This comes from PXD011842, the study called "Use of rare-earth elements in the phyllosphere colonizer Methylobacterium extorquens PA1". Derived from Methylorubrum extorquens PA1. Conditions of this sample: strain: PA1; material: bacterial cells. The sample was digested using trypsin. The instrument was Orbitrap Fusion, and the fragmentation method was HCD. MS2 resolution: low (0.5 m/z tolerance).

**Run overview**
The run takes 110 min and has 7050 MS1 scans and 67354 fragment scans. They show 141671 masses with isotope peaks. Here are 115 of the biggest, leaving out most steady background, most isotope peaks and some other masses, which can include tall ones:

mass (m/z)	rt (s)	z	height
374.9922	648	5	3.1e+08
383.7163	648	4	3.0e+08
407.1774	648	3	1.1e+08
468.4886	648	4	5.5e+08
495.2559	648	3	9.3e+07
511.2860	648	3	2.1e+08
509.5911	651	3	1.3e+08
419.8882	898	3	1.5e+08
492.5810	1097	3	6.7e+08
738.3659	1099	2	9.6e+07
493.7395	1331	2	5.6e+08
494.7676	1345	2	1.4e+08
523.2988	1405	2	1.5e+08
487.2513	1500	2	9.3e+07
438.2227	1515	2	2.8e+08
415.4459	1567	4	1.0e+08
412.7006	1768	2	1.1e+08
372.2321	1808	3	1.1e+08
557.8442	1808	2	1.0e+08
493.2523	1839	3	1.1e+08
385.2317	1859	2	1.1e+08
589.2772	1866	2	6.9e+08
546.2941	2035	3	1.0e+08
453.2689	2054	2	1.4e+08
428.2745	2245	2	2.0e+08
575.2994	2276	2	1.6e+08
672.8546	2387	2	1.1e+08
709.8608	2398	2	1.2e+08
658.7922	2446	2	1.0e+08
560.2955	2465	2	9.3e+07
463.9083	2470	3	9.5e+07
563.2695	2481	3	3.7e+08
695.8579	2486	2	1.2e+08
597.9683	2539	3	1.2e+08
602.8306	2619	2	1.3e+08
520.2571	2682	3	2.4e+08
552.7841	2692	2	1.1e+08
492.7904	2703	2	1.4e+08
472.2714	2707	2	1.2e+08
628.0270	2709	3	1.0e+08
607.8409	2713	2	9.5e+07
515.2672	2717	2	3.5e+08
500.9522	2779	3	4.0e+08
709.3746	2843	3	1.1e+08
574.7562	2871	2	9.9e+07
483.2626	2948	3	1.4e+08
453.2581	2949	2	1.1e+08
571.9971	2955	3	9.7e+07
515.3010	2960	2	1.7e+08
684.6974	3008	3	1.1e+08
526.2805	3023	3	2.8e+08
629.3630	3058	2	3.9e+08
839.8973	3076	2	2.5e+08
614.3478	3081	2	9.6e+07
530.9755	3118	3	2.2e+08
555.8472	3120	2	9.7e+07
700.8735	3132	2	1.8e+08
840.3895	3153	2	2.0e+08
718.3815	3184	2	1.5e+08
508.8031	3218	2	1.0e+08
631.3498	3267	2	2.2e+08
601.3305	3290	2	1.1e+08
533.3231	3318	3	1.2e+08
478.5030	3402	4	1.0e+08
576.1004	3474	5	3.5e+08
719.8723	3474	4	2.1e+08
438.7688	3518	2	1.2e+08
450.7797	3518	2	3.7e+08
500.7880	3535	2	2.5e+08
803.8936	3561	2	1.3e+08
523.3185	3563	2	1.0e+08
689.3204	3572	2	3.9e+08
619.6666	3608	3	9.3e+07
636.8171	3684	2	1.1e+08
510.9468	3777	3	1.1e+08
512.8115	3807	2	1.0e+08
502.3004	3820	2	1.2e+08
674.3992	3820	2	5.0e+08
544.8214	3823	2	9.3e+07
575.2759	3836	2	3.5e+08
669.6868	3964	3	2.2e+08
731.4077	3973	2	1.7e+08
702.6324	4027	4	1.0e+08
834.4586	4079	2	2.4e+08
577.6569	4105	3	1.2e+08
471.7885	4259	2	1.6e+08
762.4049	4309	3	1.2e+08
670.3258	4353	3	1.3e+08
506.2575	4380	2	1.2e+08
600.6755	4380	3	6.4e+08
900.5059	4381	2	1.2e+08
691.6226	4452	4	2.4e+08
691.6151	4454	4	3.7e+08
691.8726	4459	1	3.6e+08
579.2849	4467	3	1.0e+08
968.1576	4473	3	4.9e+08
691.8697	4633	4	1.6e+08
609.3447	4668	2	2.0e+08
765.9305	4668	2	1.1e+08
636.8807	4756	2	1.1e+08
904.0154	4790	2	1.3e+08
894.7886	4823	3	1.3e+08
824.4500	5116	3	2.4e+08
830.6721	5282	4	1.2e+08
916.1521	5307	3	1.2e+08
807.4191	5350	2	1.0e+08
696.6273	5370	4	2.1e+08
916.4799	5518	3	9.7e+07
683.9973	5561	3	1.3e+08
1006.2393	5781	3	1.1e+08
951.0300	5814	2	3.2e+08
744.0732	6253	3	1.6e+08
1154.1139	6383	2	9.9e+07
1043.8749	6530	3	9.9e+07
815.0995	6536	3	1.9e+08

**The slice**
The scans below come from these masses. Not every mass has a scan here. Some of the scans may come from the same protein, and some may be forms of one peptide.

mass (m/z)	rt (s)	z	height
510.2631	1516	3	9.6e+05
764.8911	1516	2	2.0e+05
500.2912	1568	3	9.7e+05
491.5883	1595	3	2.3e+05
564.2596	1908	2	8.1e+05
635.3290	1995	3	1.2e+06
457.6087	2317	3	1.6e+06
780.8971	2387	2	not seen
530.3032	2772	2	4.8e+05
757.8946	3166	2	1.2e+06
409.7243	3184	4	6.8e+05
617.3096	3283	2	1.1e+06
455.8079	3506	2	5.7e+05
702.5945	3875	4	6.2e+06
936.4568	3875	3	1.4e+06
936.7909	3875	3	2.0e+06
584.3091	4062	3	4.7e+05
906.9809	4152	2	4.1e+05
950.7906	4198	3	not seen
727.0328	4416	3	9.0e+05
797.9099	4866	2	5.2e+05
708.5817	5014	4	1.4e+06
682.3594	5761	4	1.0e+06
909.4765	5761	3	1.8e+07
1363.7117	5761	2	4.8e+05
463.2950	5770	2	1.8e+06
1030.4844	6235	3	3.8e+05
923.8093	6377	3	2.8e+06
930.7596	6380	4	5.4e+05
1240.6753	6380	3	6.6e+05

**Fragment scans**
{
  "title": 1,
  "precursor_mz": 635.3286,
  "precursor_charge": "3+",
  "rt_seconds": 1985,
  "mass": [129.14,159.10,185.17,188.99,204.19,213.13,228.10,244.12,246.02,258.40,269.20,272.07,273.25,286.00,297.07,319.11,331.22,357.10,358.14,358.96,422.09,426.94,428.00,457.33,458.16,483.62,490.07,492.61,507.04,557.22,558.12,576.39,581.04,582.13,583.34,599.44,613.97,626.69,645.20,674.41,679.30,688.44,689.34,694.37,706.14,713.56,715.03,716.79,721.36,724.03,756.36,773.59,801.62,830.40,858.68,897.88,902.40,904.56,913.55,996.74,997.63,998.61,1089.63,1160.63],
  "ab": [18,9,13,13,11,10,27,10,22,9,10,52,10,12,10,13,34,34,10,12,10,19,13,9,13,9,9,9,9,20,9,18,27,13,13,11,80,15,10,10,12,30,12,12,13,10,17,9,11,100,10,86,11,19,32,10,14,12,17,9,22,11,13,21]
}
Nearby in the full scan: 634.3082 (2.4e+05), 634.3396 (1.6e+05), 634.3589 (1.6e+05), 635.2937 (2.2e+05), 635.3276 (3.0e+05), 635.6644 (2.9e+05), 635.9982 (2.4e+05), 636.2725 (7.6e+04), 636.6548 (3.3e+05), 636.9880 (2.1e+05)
Ion assignments: {"b2": 188.99, "b3-18": 228.10, "b3": 246.02, "a4": 331.22, "b4": 358.96, "b5": 458.16, "y5": 490.07, "y13^2+": 581.04, "y14^2+": 645.20, "y7": 674.41, "y15^2+": 688.44, "y16^2+": 724.03, "y17^2+": 773.59, "y18^2+": 830.40, "y19^2+": 858.68, "y20^2+": 902.40, "y12": 1089.63, "y13": 1160.63}
Proposed sequence: TSGLVASQAGDADGAIKGSAK
Conf.: 0.99
Protein: Xanthine dehydrogenase family protein molybdopterin-binding subunit (KEC54_04570, A0AAX3WJ36, Methylorubrum extorquens)

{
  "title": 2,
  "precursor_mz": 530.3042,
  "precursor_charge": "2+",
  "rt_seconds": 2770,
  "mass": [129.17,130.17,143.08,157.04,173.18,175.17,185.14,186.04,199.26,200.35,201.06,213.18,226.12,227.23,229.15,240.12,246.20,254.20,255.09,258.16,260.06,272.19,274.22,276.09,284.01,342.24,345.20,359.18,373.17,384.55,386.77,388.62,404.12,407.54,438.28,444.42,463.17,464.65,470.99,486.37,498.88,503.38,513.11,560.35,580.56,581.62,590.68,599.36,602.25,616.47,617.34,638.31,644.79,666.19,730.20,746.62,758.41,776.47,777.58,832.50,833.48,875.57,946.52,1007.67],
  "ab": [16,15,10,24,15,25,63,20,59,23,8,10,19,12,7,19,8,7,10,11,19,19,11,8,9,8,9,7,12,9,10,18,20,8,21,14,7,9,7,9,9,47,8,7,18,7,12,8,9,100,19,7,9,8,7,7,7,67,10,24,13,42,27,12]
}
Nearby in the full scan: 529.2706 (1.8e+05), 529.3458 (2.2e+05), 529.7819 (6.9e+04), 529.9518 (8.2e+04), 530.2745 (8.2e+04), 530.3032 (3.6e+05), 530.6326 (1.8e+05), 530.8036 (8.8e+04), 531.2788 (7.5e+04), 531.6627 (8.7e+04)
Ion assignments: {"y1": 175.17, "b2": 185.14, "y2": 276.09, "y7^2+": 438.28, "b4": 444.42, "y4-17": 486.37, "y4": 503.38, "y5-17": 599.36, "y5": 616.47, "y5 iso1": 617.34, "b6-18": 638.31, "y6-18": 758.41, "y6": 776.47, "y6 iso1": 777.58, "y7": 875.57, "y8": 946.52}
Proposed sequence: IAVC[Carbamidomethyl]LVQTR
Conf.: 0.99
Protein: 3-deoxy-D-manno-octulosonic acid transferase (KEC54_16540, A0AAX3W9H7, Methylorubrum extorquens)

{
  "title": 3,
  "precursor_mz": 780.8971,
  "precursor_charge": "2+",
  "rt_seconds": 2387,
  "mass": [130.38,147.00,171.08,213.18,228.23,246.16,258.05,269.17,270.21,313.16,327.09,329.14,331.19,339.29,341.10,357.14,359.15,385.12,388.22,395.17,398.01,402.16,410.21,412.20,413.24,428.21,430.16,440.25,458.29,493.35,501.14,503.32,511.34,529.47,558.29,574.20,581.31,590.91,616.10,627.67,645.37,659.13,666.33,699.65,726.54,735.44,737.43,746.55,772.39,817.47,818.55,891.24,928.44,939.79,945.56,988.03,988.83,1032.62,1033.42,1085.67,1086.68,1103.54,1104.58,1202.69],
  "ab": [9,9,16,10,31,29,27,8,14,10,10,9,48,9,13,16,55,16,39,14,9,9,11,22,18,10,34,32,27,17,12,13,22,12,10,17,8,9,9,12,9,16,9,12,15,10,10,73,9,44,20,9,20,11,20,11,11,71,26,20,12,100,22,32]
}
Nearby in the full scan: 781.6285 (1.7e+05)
Compared with scan 1, the neutral mass is about 343.18 Da lighter. Recurring here: scan 1's b3, b4 and b5. Shifted by that mass: that scan's y5 to 147.00 (y1 here), y7 to 331.19 (y3 here), y12 to 746.55 (y8 here), y13 to 817.47 (y9 here).
Ion assignments: {"y1": 147.00, "b2-18": 171.08, "b3-18": 228.23, "b3": 246.16, "y3": 331.19, "b4-18": 341.10, "b4": 359.15, "y4": 388.22, "b5-18": 440.25, "b5": 458.29, "y5": 503.32, "b6-18": 511.34, "b6": 529.47, "y6": 574.20, "b8-18": 726.54, "y8": 746.55, "y9": 817.47, "y9 iso1": 818.55, "y10-17": 928.44, "y10": 945.56, "y11": 1032.62, "y12": 1103.54, "y12 iso1": 1104.58, "y13": 1202.69}
Proposed sequence: TSGLVASQAGDADGAIK
Conf.: 0.99
Protein: Xanthine dehydrogenase family protein molybdopterin-binding subunit (KEC54_04570, A0AAX3WJ36, Methylorubrum extorquens)

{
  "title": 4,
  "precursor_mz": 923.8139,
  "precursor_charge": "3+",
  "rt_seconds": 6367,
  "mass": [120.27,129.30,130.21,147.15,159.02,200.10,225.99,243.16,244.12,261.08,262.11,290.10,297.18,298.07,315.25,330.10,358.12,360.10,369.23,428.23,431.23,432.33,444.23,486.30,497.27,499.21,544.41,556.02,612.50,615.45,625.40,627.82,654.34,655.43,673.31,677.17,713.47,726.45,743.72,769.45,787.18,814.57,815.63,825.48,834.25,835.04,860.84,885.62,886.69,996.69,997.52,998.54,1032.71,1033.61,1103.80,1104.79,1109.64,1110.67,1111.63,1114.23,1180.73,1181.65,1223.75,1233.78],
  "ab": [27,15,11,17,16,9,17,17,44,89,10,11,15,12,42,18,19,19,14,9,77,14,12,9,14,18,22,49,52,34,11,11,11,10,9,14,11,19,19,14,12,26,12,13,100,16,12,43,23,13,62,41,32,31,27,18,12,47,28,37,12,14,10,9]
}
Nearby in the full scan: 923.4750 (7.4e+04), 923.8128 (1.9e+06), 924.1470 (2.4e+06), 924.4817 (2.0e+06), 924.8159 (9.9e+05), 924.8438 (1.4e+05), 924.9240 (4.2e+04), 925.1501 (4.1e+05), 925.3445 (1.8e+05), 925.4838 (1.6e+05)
Ion assignments: {"immonium F": 120.27, "y1": 147.15, "immonium W": 159.02, "y2-18": 243.16, "b4^2+ or y2-17": 244.12, "y2": 261.08, "a3": 330.10, "b3": 358.12, "y3": 360.10, "y4": 431.23, "y4 iso1": 432.33, "b4": 486.30, "b9^2+": 499.21, "y5": 544.41, "b10^2+": 556.02, "b11^2+": 612.50, "y6": 615.45, "b6": 654.34, "b12^2+": 677.17, "y7-17": 726.45, "y7": 743.72, "b7 or b14^2+": 769.45, "y8": 814.57, "y8 iso1": 815.63, "b15^2+": 834.25, "y9": 885.62, "y9 iso1": 886.69, "b9": 997.52, "b9 iso1": 998.54, "y10": 1032.71, "y11": 1103.80, "y11 iso1": 1104.79, "b10": 1110.67, "b10 iso1": 1111.63, "b11": 1223.75}
Proposed sequence: [Carbamyl]-AGWKPADLDLIEANEAFAAQALAVNK
Conf.: 0.85
Protein: Beta-ketothiolase (KEC54_19050, A0AAX3WAP5, Methylorubrum extorquens)

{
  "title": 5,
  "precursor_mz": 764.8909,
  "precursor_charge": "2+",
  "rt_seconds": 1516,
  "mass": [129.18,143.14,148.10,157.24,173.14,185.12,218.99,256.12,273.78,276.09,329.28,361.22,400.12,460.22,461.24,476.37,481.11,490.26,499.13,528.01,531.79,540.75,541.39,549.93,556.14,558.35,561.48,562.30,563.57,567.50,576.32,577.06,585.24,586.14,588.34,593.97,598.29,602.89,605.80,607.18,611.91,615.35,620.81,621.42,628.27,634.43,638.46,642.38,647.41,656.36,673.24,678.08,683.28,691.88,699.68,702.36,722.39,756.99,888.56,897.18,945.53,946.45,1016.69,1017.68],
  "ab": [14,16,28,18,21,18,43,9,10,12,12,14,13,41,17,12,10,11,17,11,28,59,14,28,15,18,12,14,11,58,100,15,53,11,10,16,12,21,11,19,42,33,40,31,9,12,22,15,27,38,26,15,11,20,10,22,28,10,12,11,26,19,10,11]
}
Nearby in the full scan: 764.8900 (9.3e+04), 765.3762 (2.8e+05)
Ion assignments: {"y1-18": 129.18, "a2": 157.24, "b2": 185.12, "b3": 256.12, "y2": 276.09, "y4": 460.22, "y4 iso1": 461.24, "y5": 588.34, "y6-17 or y12-18^2+": 628.27, "y7": 702.36, "y8": 888.56, "y9": 945.53, "y9 iso1": 946.45, "y10": 1016.69}
Proposed sequence: LAAEQAGWGGKPSEK
Conf.: 0.99
Protein: Xanthine dehydrogenase family protein molybdopterin-binding subunit (KEC54_04570, A0AAX3WJ36, Methylorubrum extorquens)

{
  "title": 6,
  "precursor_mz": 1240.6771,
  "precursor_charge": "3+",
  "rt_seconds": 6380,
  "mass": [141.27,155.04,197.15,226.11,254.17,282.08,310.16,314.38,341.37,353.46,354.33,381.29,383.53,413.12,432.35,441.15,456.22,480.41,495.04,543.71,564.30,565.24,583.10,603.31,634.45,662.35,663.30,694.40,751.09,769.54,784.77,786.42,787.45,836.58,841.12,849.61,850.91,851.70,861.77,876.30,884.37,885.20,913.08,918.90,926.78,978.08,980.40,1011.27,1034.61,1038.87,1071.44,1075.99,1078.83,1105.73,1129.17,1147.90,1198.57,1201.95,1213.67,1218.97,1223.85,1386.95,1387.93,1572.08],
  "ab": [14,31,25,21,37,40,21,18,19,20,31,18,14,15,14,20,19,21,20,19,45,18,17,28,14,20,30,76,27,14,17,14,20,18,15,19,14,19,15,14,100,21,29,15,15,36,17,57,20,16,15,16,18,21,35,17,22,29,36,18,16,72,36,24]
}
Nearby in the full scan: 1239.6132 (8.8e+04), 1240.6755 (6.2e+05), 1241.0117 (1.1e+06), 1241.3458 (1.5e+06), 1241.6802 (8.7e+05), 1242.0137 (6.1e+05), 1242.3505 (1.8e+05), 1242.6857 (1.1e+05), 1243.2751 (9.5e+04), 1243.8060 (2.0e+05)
Ion assignments: {"b2-18": 197.15, "b4^2+": 226.11, "b3": 314.38, "b5": 564.30, "b5 iso1": 565.24, "y6": 603.31, "b6": 663.30, "b16^2+ or y16^2+": 786.42, "y8": 849.61, "b17^2+": 850.91, "y18^2+": 884.37, "y10": 1034.61, "b22^2+": 1075.99, "y11": 1105.73, "y12": 1218.97, "y14": 1386.95, "y14 iso1": 1387.93, "b16": 1572.08}
Proposed sequence: VDVHIVPSEVAPTGIGEPGVPVLAPAIANAVFAATGQR
Conf.: 0.90
Protein: Xanthine dehydrogenase family protein molybdopterin-binding subunit (KEC54_04570, A0AAX3WJ36, Methylorubrum extorquens)

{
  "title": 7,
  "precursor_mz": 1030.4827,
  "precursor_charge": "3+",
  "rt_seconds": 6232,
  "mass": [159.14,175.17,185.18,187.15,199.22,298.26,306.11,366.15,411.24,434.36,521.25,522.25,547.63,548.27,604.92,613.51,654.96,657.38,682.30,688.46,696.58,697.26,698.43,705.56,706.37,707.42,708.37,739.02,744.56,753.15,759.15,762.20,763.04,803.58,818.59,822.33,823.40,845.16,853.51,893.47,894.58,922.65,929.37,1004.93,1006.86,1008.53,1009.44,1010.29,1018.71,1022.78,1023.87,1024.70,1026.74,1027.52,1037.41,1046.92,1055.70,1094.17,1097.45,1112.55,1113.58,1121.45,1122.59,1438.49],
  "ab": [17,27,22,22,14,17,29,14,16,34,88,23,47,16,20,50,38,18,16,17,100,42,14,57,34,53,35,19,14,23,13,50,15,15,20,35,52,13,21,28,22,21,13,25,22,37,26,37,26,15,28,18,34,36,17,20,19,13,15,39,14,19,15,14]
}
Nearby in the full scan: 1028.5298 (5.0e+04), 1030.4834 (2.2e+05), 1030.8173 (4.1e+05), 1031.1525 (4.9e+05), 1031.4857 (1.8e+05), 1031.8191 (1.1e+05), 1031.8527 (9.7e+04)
Ion assignments: {"immonium W": 159.14, "y1": 175.17, "y2": 306.11, "b3": 366.15, "y3": 434.36, "y4": 521.25, "y4 iso1": 522.25, "b12^2+": 613.51, "b6": 682.30, "b14-18^2+": 705.56, "y5": 707.42, "b16-18^2+": 818.59, "y6": 822.33, "b8": 853.51, "y7": 893.47, "y8": 1008.53, "y8 iso1": 1009.44, "a10": 1027.52, "b10-18": 1037.41, "b11": 1112.55, "b11 iso1": 1113.58, "y9": 1121.45, "y9 iso1": 1122.59}
Proposed sequence: HLDMGQGNTTGLTTILADELDADWSQMR
Conf.: 0.99
Protein: a variant or close relative of Xanthine dehydrogenase family protein molybdopterin-binding subunit (KEC54_04570, A0AAX3WJ36, Methylorubrum extorquens)

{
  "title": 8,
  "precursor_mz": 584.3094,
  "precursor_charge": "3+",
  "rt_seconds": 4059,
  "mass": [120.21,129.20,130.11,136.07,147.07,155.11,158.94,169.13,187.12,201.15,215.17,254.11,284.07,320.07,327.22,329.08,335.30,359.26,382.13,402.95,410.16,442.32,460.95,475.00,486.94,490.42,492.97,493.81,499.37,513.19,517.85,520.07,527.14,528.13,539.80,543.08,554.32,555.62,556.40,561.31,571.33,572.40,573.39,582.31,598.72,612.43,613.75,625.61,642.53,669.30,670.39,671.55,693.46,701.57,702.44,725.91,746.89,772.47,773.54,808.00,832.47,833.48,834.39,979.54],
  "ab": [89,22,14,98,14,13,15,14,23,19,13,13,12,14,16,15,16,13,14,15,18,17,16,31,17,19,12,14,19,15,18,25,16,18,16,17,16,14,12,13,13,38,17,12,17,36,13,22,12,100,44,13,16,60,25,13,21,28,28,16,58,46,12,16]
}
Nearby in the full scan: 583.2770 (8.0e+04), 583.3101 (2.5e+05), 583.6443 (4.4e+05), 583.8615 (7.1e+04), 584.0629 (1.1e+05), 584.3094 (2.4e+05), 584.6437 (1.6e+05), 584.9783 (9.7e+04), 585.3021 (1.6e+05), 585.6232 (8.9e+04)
Ion assignments: {"immonium F": 120.21, "a1 or y1-18": 129.20, "immonium Y": 136.07, "y1": 147.07, "b3": 329.08, "b7^2+": 335.30, "y3": 359.26, "b9^2+": 490.42, "b6": 554.32, "y6": 572.40, "y6 iso1": 573.39, "b7": 669.30, "b7 iso1": 670.39, "y7": 701.57, "y7 iso1": 702.44, "y8": 772.47, "b8": 832.47, "b9": 979.54}
Proposed sequence: RATPGADYFAEAAAIVK
Conf.: 0.99
Protein: Xanthine dehydrogenase family protein molybdopterin-binding subunit (KEC54_04570, A0AAX3WJ36, Methylorubrum extorquens)

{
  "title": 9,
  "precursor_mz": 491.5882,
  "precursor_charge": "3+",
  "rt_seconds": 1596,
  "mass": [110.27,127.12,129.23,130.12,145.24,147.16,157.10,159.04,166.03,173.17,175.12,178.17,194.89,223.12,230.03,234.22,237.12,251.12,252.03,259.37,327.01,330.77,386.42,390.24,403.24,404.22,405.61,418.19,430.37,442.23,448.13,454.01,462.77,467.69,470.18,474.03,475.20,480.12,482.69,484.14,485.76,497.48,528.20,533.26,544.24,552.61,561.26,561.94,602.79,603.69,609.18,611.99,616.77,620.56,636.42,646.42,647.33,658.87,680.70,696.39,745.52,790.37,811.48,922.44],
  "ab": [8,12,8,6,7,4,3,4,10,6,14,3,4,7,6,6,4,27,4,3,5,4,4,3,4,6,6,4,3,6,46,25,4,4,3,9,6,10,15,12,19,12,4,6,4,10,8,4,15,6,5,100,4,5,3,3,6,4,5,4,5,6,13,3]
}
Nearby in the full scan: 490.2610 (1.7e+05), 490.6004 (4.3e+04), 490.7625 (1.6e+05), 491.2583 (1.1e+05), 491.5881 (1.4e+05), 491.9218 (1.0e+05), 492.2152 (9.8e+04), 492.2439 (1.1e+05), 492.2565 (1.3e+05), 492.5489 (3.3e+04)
Ion assignments: {"immonium H": 110.27, "immonium W": 159.04, "y2^2+": 166.03, "y1": 175.12, "a2": 223.12, "b2": 251.12, "y8^2+": 404.22, "y12-18^3+": 448.13, "y12^3+": 454.01, "b4": 480.12, "prec-18^3+": 485.76, "y9^2+": 497.48, "y10^2+": 561.26, "y11-18^2+": 602.79, "y11^2+": 611.99}
Proposed sequence: LHTQWAGGSFGRR
Conf.: 0.99
Protein: Xanthine dehydrogenase family protein molybdopterin-binding subunit (KEC54_04570, A0AAX3WJ36, Methylorubrum extorquens)

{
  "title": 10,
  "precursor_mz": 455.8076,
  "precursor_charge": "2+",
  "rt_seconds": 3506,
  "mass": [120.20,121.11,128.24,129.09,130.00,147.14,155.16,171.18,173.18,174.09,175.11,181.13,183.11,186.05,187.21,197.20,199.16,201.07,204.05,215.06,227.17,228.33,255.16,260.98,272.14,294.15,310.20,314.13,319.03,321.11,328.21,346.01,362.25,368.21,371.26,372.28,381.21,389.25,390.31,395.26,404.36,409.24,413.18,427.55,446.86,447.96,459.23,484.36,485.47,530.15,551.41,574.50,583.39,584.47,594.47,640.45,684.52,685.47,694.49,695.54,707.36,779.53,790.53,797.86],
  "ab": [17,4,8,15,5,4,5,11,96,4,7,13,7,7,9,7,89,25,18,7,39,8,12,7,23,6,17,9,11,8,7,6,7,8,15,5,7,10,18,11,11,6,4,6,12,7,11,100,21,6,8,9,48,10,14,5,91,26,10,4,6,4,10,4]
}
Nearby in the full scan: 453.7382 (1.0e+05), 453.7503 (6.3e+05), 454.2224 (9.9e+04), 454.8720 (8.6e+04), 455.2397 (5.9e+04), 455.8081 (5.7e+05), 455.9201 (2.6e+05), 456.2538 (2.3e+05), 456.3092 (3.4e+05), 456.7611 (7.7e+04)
Ion assignments: {"y1": 175.11, "a2": 199.16, "b2": 227.17, "y2-17": 255.16, "y2": 272.14, "b3-18": 310.20, "b3": 328.21, "y3": 371.26, "y3 iso1": 372.28, "b4-18": 409.24, "prec-18^2+": 446.86, "y4": 484.36, "y4 iso1": 485.47, "y5": 583.39, "y5 iso1": 584.47, "y6": 684.52, "y6 iso1": 685.47, "y7-18": 779.53}
Proposed sequence: LLTVIVPR
Conf.: 0.99
Protein: 3-deoxy-D-manno-octulosonic acid transferase (KEC54_16540, A0AAX3W9H7, Methylorubrum extorquens)

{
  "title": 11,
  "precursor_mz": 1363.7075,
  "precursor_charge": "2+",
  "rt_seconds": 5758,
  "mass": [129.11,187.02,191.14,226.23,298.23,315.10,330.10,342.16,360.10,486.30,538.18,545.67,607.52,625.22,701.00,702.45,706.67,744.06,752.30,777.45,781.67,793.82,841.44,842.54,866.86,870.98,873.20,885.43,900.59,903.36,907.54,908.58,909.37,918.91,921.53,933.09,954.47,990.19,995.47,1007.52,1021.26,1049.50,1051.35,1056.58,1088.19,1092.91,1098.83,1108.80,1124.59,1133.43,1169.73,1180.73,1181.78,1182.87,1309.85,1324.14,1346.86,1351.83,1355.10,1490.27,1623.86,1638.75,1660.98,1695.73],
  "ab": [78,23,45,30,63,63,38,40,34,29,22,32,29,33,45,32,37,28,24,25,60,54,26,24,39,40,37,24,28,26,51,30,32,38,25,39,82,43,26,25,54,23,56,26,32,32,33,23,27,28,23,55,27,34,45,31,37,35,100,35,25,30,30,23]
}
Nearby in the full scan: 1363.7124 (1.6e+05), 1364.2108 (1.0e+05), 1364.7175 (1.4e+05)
Compared with scan 4, this peptide measures about 43.02 Da lighter. Shared peaks include scan 4's y3 and y9. Moved by the same mass: scan 4's b3 to 315.10, b9 to 954.47, b11 to 1180.73.
Ion assignments: {"b2": 129.11, "b3": 315.10, "y3-18": 342.16, "y3": 360.10, "y9": 885.43, "b17^2+": 921.53, "b9": 954.47, "b10-18": 1049.50, "b20^2+": 1056.58, "b11": 1180.73, "b11 iso1": 1181.78, "b12": 1309.85, "y13": 1346.86, "prec-18^2+": 1355.10, "b15": 1623.86}
Proposed sequence: AGWKPADLDLIEANEAFAAQALAVNK
Conf.: 0.90
Protein: Beta-ketothiolase (KEC54_19050, A0AAX3WAP5, Methylorubrum extorquens)

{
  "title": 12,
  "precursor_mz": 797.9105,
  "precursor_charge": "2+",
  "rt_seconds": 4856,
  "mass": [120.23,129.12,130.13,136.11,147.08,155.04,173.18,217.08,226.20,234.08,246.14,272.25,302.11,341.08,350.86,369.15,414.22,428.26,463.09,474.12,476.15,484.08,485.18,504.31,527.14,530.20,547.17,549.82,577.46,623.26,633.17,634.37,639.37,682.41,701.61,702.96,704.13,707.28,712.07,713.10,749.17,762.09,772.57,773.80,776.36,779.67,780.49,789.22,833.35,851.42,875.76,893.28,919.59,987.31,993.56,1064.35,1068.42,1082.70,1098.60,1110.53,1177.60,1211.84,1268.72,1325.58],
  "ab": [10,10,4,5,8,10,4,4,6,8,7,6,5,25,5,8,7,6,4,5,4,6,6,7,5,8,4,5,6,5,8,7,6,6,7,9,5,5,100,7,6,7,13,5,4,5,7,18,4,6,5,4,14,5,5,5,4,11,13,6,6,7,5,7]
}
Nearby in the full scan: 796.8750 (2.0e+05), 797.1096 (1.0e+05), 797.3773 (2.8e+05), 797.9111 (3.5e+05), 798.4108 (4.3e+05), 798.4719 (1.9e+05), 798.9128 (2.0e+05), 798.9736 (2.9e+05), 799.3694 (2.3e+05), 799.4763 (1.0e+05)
Relative to scan 8, the neutral mass is about 156.10 Da lighter. The peaks in common include scan 8's y1, y7 and y8. Shifted by that mass: scan 8's b3 to 173.18 (b2 here).
Ion assignments: {"immonium F": 120.23, "y1-18": 129.12, "immonium Y": 136.11, "y1": 147.08, "b2-18": 155.04, "b2": 173.18, "y2": 246.14, "y7": 701.61, "y14-18^2+": 702.96, "y14^2+": 712.07, "y8": 772.57, "prec-18^2+": 789.22, "y9": 919.59, "y10": 1082.70, "y12": 1268.72}
Proposed sequence: ATPGADYFAEAAAIVK
Conf.: 0.99
Protein: Xanthine dehydrogenase family protein molybdopterin-binding subunit (KEC54_04570, A0AAX3WJ36, Methylorubrum extorquens)

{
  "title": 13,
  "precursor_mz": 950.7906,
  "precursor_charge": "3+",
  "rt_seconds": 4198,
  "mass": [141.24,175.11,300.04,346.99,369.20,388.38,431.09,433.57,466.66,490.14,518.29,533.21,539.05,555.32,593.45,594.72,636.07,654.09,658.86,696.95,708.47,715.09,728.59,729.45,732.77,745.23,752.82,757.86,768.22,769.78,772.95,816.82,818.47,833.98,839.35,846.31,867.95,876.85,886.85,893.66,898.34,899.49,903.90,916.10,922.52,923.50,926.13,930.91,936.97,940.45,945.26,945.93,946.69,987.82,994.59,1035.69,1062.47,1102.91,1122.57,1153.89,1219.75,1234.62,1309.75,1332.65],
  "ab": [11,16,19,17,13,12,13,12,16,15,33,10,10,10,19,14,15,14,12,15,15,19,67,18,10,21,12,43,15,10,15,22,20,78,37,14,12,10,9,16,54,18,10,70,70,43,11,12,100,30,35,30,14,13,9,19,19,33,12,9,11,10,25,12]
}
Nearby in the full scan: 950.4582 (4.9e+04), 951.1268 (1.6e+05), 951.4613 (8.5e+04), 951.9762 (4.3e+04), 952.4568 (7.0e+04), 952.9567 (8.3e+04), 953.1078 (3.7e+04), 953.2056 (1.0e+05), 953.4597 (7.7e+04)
Ion assignments: {"y1": 175.11, "b3": 346.99, "y14^3+": 431.09, "y9^2+": 433.57, "y6": 518.29, "b4": 533.21, "y21^3+": 654.09, "y22^3+": 696.95, "y8": 728.59, "y8 iso1": 729.45, "b6-18": 745.23, "b15^2+": 816.82, "y27^3+": 898.34, "y20^2+": 916.10, "y10": 922.52, "y10 iso1": 923.50, "prec-18^3+": 945.26, "y11": 1035.69, "b20^2+": 1062.47, "y13": 1219.75, "b11": 1332.65}
Proposed sequence: [Carbamyl]-DMGWDDEKVNVNGGAIAIGHPIGASGAR
Conf.: 0.35
Protein: Beta-ketothiolase (KEC54_19050, A0AAX3WAP5, Methylorubrum extorquens), if the peptide is right

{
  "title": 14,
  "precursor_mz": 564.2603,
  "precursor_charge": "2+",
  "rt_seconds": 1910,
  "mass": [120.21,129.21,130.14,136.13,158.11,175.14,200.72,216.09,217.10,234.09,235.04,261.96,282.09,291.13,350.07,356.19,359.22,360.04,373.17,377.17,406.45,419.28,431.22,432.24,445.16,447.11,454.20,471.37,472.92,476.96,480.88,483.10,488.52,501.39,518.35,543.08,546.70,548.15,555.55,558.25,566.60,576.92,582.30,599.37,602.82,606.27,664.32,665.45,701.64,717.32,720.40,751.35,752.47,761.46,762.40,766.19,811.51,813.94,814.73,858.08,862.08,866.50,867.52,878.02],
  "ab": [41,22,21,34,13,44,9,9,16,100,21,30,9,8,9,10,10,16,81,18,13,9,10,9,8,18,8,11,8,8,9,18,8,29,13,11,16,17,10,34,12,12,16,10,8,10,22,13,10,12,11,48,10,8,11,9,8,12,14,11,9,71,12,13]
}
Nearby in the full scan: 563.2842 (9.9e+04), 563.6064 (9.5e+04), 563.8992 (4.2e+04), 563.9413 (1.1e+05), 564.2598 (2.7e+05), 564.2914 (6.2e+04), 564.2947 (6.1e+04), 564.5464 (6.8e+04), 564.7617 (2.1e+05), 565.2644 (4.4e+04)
Ion assignments: {"immonium F": 120.21, "immonium Y": 136.13, "y1-17": 158.11, "y1": 175.14, "a2": 234.09, "y3-17": 356.19, "b3-18": 359.22, "b3-17": 360.04, "y3": 373.17, "b3": 377.17, "b4-17": 447.11, "y4": 501.39, "prec-18^2+": 555.55, "y5": 664.32, "y6": 751.35, "y6 iso1": 752.47, "y7": 866.50, "y7 iso1": 867.52}
Proposed sequence: NFDSYQPTR
Conf.: 0.99
Protein: Xanthine dehydrogenase family protein molybdopterin-binding subunit (KEC54_04570, A0AAX3WJ36, Methylorubrum extorquens)

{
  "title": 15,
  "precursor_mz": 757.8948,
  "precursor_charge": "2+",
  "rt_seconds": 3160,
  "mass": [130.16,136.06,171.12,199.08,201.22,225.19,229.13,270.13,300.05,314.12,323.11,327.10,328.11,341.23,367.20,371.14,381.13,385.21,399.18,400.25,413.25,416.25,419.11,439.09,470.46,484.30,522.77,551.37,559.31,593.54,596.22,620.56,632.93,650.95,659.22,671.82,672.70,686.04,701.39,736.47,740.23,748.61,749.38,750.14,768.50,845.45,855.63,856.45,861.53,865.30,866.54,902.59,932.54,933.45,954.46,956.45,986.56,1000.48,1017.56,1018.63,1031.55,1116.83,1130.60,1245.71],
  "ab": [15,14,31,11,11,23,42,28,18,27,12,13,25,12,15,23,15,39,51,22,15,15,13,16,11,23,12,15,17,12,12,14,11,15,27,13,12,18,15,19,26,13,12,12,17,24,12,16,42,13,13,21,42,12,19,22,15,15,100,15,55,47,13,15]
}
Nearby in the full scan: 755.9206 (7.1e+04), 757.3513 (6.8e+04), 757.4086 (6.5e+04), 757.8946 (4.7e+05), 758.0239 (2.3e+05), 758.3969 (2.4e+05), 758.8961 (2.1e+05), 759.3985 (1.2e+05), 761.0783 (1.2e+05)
Ion assignments: {"b2-18": 225.19, "y2-17": 229.13, "b3": 314.12, "y3-18": 341.23, "b4-18": 367.20, "b4": 385.21, "b5": 484.30, "y8": 861.53, "y9": 932.54, "y9 iso1": 933.45, "y10": 1031.55, "y11": 1130.60}
Proposed sequence: ELAAVVASQDGDIAR
Conf.: 0.90
Protein: EAL domain-containing protein (KEC54_01995, A0AAX3WGE2, Methylorubrum extorquens)

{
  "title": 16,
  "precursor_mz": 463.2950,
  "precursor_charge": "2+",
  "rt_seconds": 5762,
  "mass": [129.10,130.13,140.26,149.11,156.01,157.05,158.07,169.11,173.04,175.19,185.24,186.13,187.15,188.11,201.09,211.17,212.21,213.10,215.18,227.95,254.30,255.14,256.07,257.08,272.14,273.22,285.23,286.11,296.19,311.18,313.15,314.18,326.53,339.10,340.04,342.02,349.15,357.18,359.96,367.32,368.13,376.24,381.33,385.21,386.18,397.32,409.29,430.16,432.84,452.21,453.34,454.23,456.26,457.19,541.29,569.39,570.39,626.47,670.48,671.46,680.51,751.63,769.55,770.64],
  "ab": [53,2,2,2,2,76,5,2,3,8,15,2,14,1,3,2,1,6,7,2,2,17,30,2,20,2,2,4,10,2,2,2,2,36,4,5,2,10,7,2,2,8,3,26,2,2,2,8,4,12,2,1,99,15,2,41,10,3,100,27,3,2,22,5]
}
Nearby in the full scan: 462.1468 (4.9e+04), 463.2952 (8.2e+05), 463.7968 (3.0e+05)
Ion assignments: -
Proposed sequence: no confident match

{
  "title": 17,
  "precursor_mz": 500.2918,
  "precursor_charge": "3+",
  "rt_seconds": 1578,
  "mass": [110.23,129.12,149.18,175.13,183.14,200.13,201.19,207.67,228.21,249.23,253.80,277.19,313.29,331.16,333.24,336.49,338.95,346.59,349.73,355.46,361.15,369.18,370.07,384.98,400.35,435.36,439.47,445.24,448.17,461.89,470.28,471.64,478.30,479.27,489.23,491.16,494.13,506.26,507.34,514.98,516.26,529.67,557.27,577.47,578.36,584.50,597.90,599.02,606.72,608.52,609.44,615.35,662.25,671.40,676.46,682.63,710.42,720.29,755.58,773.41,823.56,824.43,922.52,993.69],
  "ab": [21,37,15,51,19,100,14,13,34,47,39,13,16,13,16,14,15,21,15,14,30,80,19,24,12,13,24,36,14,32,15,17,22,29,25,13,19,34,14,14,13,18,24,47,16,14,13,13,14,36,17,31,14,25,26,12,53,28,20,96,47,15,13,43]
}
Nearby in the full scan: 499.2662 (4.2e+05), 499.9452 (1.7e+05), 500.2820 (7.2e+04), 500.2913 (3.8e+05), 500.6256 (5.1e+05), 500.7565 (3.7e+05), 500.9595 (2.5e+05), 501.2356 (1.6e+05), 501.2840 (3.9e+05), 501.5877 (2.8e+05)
Ion assignments: {"immonium H": 110.23, "a1": 129.12, "y1": 175.13, "y4^2+": 253.80, "y6^2+": 338.95, "y3": 369.18, "y3 iso1": 370.07, "b9^2+": 461.89, "y4": 506.26, "y4 iso1": 507.34, "y5": 577.47, "y5 iso1": 578.36, "y6": 676.46, "b7": 710.42, "b8": 823.56, "b8 iso1": 824.43, "b9": 922.52, "b10": 993.69}
Proposed sequence: RPGQVTALVAHPPR
Conf.: 0.99
Protein: Xanthine dehydrogenase family protein molybdopterin-binding subunit (KEC54_04570, A0AAX3WJ36, Methylorubrum extorquens)

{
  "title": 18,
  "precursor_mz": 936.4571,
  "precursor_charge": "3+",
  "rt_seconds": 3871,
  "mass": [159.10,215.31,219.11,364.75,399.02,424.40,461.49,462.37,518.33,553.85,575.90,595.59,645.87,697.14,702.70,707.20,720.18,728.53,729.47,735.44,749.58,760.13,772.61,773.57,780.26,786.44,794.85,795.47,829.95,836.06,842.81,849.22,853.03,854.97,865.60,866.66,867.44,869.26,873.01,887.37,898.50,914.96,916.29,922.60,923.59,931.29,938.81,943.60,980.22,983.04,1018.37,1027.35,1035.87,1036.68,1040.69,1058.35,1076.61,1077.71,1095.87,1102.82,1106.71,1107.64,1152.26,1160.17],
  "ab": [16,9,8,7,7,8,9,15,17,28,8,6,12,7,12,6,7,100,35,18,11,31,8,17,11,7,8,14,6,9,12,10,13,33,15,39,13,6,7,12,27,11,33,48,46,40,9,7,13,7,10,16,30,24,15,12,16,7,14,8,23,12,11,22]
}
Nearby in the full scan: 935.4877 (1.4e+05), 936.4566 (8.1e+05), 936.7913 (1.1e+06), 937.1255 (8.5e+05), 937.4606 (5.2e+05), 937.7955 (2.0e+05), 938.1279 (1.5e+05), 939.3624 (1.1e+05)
Ion assignments: {"immonium W": 159.10, "a2": 219.11, "y8^2+": 364.75, "y5": 461.49, "y6": 518.33, "y22^3+": 697.14, "y8": 728.53, "y8 iso1": 729.47, "y23^3+": 735.44, "y17^2+": 760.13, "y24^3+": 773.57, "b15^2+": 794.85, "y9": 865.60, "y19^2+": 866.66, "b17^2+": 887.37, "y27^3+": 898.50, "y20^2+": 916.29, "y10": 922.60, "b18^2+": 943.60, "y21^2+": 980.22, "y11 or y22-18^2+": 1035.87, "b20^2+": 1040.69, "b9": 1076.61, "b9 iso1": 1077.71, "y12": 1106.71, "y12 iso1": 1107.64}
Proposed sequence: DMGWDDEKVNVNGGAIAIGHPIGASGAR
Conf.: 0.99
Protein: Beta-ketothiolase (KEC54_19050, A0AAX3WAP5, Methylorubrum extorquens)

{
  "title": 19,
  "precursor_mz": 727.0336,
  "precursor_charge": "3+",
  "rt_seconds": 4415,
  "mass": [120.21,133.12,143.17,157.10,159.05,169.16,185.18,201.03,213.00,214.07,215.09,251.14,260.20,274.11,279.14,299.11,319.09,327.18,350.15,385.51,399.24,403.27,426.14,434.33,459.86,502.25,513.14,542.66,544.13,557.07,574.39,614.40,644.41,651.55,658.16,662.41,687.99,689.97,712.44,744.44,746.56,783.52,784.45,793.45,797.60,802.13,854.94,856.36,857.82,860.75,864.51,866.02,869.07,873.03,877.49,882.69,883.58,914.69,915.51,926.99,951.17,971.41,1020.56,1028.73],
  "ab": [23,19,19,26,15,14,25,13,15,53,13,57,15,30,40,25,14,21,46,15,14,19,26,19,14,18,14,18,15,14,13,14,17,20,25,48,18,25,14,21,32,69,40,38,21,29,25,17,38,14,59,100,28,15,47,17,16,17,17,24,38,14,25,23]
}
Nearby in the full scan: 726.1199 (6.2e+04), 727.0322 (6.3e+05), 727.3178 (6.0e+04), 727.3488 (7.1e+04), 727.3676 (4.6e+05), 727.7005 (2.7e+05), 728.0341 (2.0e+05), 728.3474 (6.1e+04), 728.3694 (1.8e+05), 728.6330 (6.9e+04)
Ion assignments: {"b2-17": 169.16, "y2": 274.11, "y3": 403.27, "y4": 502.25, "y5-18": 644.41, "y5": 662.41, "b7": 744.44, "y6": 793.45, "y16^2+": 854.94, "y7": 864.51, "b9": 914.69, "y9": 1020.56, "b11": 1028.73}
Proposed sequence: KGLATLC[Carbamidomethyl]IGGGMGVAMC[Carbamidomethyl]VERV
Conf.: 0.99
Protein: Beta-ketothiolase (KEC54_19050, A0AAX3WAP5, Methylorubrum extorquens)

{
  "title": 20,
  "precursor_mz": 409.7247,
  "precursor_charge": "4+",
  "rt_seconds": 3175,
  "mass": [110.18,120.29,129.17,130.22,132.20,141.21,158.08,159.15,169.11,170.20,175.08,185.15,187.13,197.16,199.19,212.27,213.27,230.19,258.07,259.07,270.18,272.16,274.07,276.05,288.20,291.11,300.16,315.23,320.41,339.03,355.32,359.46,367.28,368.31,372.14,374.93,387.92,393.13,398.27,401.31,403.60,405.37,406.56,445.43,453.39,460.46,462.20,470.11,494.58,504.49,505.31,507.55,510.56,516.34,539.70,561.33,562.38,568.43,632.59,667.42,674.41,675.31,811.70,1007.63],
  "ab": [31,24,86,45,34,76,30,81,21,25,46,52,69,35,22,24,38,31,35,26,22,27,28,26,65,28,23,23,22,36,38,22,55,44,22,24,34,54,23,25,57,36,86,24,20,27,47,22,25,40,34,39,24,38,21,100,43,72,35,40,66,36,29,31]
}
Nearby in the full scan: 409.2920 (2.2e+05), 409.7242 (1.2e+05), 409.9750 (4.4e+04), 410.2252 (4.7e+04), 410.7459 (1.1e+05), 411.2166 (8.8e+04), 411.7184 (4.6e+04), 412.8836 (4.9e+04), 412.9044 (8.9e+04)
Ion assignments: {"immonium H": 110.18, "immonium W": 159.15, "y1": 175.08, "a2": 230.19, "b2": 258.07, "y2": 276.05, "b6^2+": 315.23, "b10^3+": 359.46, "prec-18^4+": 405.37, "y12^3+": 460.46, "y3": 462.20, "y8^2+": 504.49, "y9^2+": 539.70, "y4": 561.33, "y4 iso1": 562.38, "y11^2+": 632.59, "y5": 674.41, "y5 iso1": 675.31, "y8": 1007.63}
Proposed sequence: AWDGKAPVHLVWTR
Conf.: 0.99
Protein: Xanthine dehydrogenase family protein molybdopterin-binding subunit (KEC54_04570, A0AAX3WJ36, Methylorubrum extorquens)

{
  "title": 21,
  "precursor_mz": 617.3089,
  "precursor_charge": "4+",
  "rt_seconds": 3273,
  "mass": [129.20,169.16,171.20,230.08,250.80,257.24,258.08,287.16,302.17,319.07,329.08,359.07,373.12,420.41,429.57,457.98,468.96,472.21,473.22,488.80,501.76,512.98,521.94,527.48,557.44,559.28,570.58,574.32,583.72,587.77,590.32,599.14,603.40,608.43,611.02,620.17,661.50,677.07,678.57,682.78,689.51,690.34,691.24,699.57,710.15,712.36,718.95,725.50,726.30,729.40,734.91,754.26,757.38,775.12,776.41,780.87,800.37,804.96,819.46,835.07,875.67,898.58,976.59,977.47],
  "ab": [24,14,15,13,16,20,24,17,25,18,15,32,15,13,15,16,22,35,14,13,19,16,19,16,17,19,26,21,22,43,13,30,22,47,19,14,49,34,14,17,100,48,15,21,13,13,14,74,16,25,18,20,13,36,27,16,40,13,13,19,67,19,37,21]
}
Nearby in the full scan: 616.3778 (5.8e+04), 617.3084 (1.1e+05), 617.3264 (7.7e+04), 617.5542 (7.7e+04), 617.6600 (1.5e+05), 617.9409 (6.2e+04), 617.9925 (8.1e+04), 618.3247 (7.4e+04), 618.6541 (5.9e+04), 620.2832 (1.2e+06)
Ion assignments: -
Proposed sequence: unknown

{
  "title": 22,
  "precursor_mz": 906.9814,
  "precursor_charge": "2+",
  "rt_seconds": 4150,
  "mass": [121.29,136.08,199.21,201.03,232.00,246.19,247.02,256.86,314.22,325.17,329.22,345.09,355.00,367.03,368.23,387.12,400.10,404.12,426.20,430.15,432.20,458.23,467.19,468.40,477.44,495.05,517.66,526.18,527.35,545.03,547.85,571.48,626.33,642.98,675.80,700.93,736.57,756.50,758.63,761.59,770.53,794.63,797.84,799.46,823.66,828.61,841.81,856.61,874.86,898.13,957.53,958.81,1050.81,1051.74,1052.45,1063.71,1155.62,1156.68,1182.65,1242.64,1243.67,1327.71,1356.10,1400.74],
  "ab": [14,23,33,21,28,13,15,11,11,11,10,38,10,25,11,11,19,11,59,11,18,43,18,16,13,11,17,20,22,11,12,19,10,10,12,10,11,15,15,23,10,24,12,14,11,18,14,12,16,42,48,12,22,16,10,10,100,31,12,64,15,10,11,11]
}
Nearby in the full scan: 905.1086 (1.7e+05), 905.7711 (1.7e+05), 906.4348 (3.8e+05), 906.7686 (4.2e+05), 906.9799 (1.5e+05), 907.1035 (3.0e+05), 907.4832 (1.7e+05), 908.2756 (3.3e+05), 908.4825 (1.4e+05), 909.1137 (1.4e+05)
Ion assignments: {"a2": 199.21, "y2": 246.19, "b4": 458.23, "b5": 571.48, "y14^2+": 758.63, "b8": 856.61, "prec-18^2+": 898.13, "y9": 957.53, "y11": 1155.62, "y11 iso1": 1156.68, "a12": 1182.65, "y12": 1242.64, "y12 iso1": 1243.67}
Proposed sequence: LIAC[Carbamidomethyl]LSPTPVGTDELAR
Conf.: 0.90
Protein: DNA protecting protein DprA (TK0001_2407, A0A2N9ANV0, Methylorubrum extorquens)

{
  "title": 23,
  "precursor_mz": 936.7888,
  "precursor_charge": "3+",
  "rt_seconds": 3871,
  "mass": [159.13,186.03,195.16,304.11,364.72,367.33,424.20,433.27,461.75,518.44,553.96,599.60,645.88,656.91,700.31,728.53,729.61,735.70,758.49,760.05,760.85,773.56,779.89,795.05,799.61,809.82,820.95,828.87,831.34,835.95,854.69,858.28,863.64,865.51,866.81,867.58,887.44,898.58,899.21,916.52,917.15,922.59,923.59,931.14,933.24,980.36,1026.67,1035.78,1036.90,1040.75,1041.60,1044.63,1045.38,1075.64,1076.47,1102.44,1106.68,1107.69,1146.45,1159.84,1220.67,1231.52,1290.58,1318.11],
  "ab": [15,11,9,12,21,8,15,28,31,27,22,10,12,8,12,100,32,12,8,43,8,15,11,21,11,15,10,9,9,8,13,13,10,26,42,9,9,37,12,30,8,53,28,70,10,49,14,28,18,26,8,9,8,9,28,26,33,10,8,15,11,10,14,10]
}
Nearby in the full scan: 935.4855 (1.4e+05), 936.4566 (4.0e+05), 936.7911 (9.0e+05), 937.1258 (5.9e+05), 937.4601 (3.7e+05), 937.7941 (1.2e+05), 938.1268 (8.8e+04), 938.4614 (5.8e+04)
Against scan 18, the neutral mass is about 1.00 Da heavier. The peaks in common include that scan's y9, y10, y12, y19^2+, y20^2+, y21^2+, y23^3+ and y27^3+.
Ion assignments: {"immonium W": 159.13, "b3": 304.11, "y10^2+": 461.75, "y6": 518.44, "y12^2+": 553.96, "y8": 728.53, "y8 iso1": 729.61, "y23^3+": 735.70, "b14^2+": 760.05, "b7-18": 831.34, "y9": 865.51, "y19^2+": 866.81, "b17^2+": 887.44, "y27^3+": 898.58, "y20^2+": 916.52, "y10": 922.59, "y10 iso1": 923.59, "prec-18^3+": 931.14, "y21^2+": 980.36, "y11": 1035.78, "y11 iso1": 1036.90, "b9": 1076.47, "y12": 1106.68, "y12 iso1": 1107.69, "b22^2+": 1146.45}
Proposed sequence: DMGWDDEKVNVN[Deamidated]GGAIAIGHPIGASGAR
Conf.: 0.75
Runners-up: DMGWDDEKVN[Deamidated]VNGGAIAIGHPIGASGAR - 0.10; DMGWDDEKVNVNGGAIAIGHPIGASGAR with an M+1 precursor - 0.10
Protein: Beta-ketothiolase (KEC54_19050, A0AAX3WAP5, Methylorubrum extorquens)

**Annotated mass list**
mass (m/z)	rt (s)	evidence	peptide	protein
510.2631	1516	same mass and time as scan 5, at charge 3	LAAEQAGWGGKPSEK	Xanthine dehydrogenase family protein molybdopterin-binding subunit (A0AAX3WJ36)
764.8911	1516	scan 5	LAAEQAGWGGKPSEK	Xanthine dehydrogenase family protein molybdopterin-binding subunit (A0AAX3WJ36)
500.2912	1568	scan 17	RPGQVTALVAHPPR	Xanthine dehydrogenase family protein molybdopterin-binding subunit (A0AAX3WJ36)
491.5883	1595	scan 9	LHTQWAGGSFGRR	Xanthine dehydrogenase family protein molybdopterin-binding subunit (A0AAX3WJ36)
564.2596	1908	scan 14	NFDSYQPTR	Xanthine dehydrogenase family protein molybdopterin-binding subunit (A0AAX3WJ36)
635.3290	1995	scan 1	TSGLVASQAGDADGAIKGSAK	Xanthine dehydrogenase family protein molybdopterin-binding subunit (A0AAX3WJ36)
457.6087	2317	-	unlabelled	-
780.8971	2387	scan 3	TSGLVASQAGDADGAIK	Xanthine dehydrogenase family protein molybdopterin-binding subunit (A0AAX3WJ36)
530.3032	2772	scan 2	IAVC[Carbamidomethyl]LVQTR	3-deoxy-D-manno-octulosonic acid transferase (A0AAX3W9H7)
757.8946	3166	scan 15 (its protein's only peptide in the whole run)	ELAAVVASQDGDIAR	EAL domain-containing protein (A0AAX3WGE2) (rests on one peptide)
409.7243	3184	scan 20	AWDGKAPVHLVWTR	Xanthine dehydrogenase family protein molybdopterin-binding subunit (A0AAX3WJ36)
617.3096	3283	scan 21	unlabelled	-
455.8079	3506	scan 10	LLTVIVPR	3-deoxy-D-manno-octulosonic acid transferase (A0AAX3W9H7)
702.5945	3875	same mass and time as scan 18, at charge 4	DMGWDDEKVNVNGGAIAIGHPIGASGAR	Beta-ketothiolase (A0AAX3WAP5)
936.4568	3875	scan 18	DMGWDDEKVNVNGGAIAIGHPIGASGAR	Beta-ketothiolase (A0AAX3WAP5)
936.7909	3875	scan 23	DMGWDDEKVNVN[Deamidated]GGAIAIGHPIGASGAR (modification uncertain)	Beta-ketothiolase (A0AAX3WAP5)
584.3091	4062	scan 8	RATPGADYFAEAAAIVK	Xanthine dehydrogenase family protein molybdopterin-binding subunit (A0AAX3WJ36)
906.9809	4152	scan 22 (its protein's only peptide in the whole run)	LIAC[Carbamidomethyl]LSPTPVGTDELAR	DNA protecting protein DprA (A0A2N9ANV0) (rests on one peptide)
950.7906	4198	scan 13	[Carbamyl]-DMGWDDEKVNVNGGAIAIGHPIGASGAR (only a guess)	Beta-ketothiolase (A0AAX3WAP5), if the peptide is right
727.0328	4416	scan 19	KGLATLC[Carbamidomethyl]IGGGMGVAMC[Carbamidomethyl]VERV	Beta-ketothiolase (A0AAX3WAP5)
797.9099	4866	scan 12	ATPGADYFAEAAAIVK	Xanthine dehydrogenase family protein molybdopterin-binding subunit (A0AAX3WJ36)
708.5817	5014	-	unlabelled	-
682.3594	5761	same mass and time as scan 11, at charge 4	AGWKPADLDLIEANEAFAAQALAVNK	Beta-ketothiolase (A0AAX3WAP5)
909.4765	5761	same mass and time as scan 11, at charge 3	AGWKPADLDLIEANEAFAAQALAVNK	Beta-ketothiolase (A0AAX3WAP5)
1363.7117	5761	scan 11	AGWKPADLDLIEANEAFAAQALAVNK	Beta-ketothiolase (A0AAX3WAP5)
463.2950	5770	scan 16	unlabelled	-
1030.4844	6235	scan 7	HLDMGQGNTTGLTTILADELDADWSQMR	a variant or close relative of Xanthine dehydrogenase family protein molybdopterin-binding subunit (A0AAX3WJ36)
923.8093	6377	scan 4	[Carbamyl]-AGWKPADLDLIEANEAFAAQALAVNK	Beta-ketothiolase (A0AAX3WAP5)
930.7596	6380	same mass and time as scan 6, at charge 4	VDVHIVPSEVAPTGIGEPGVPVLAPAIANAVFAATGQR	Xanthine dehydrogenase family protein molybdopterin-binding subunit (A0AAX3WJ36)
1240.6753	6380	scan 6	VDVHIVPSEVAPTGIGEPGVPVLAPAIANAVFAATGQR	Xanthine dehydrogenase family protein molybdopterin-binding subunit (A0AAX3WJ36)

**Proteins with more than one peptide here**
- Scans 1, 3, 5, 6, 7, 8, 9, 12, 14, 17 and 20: 11 peptides of Xanthine dehydrogenase family protein molybdopterin-binding subunit (KEC54_04570, A0AAX3WJ36, Methylorubrum extorquens) or of its close relatives.
- Scans 2 and 10: 2 peptides of 3-deoxy-D-manno-octulosonic acid transferase (KEC54_16540, A0AAX3W9H7, Methylorubrum extorquens). These scans cover residues 183-191 and 265-272 of its 434 residues.
- Scans 4, 11, 18, 19 and 23: 3 peptides of Beta-ketothiolase (KEC54_19050, A0AAX3WAP5, Methylorubrum extorquens). These scans cover residues 305-358 and 374-394 of its 394 residues. Scan 13 may belong here too.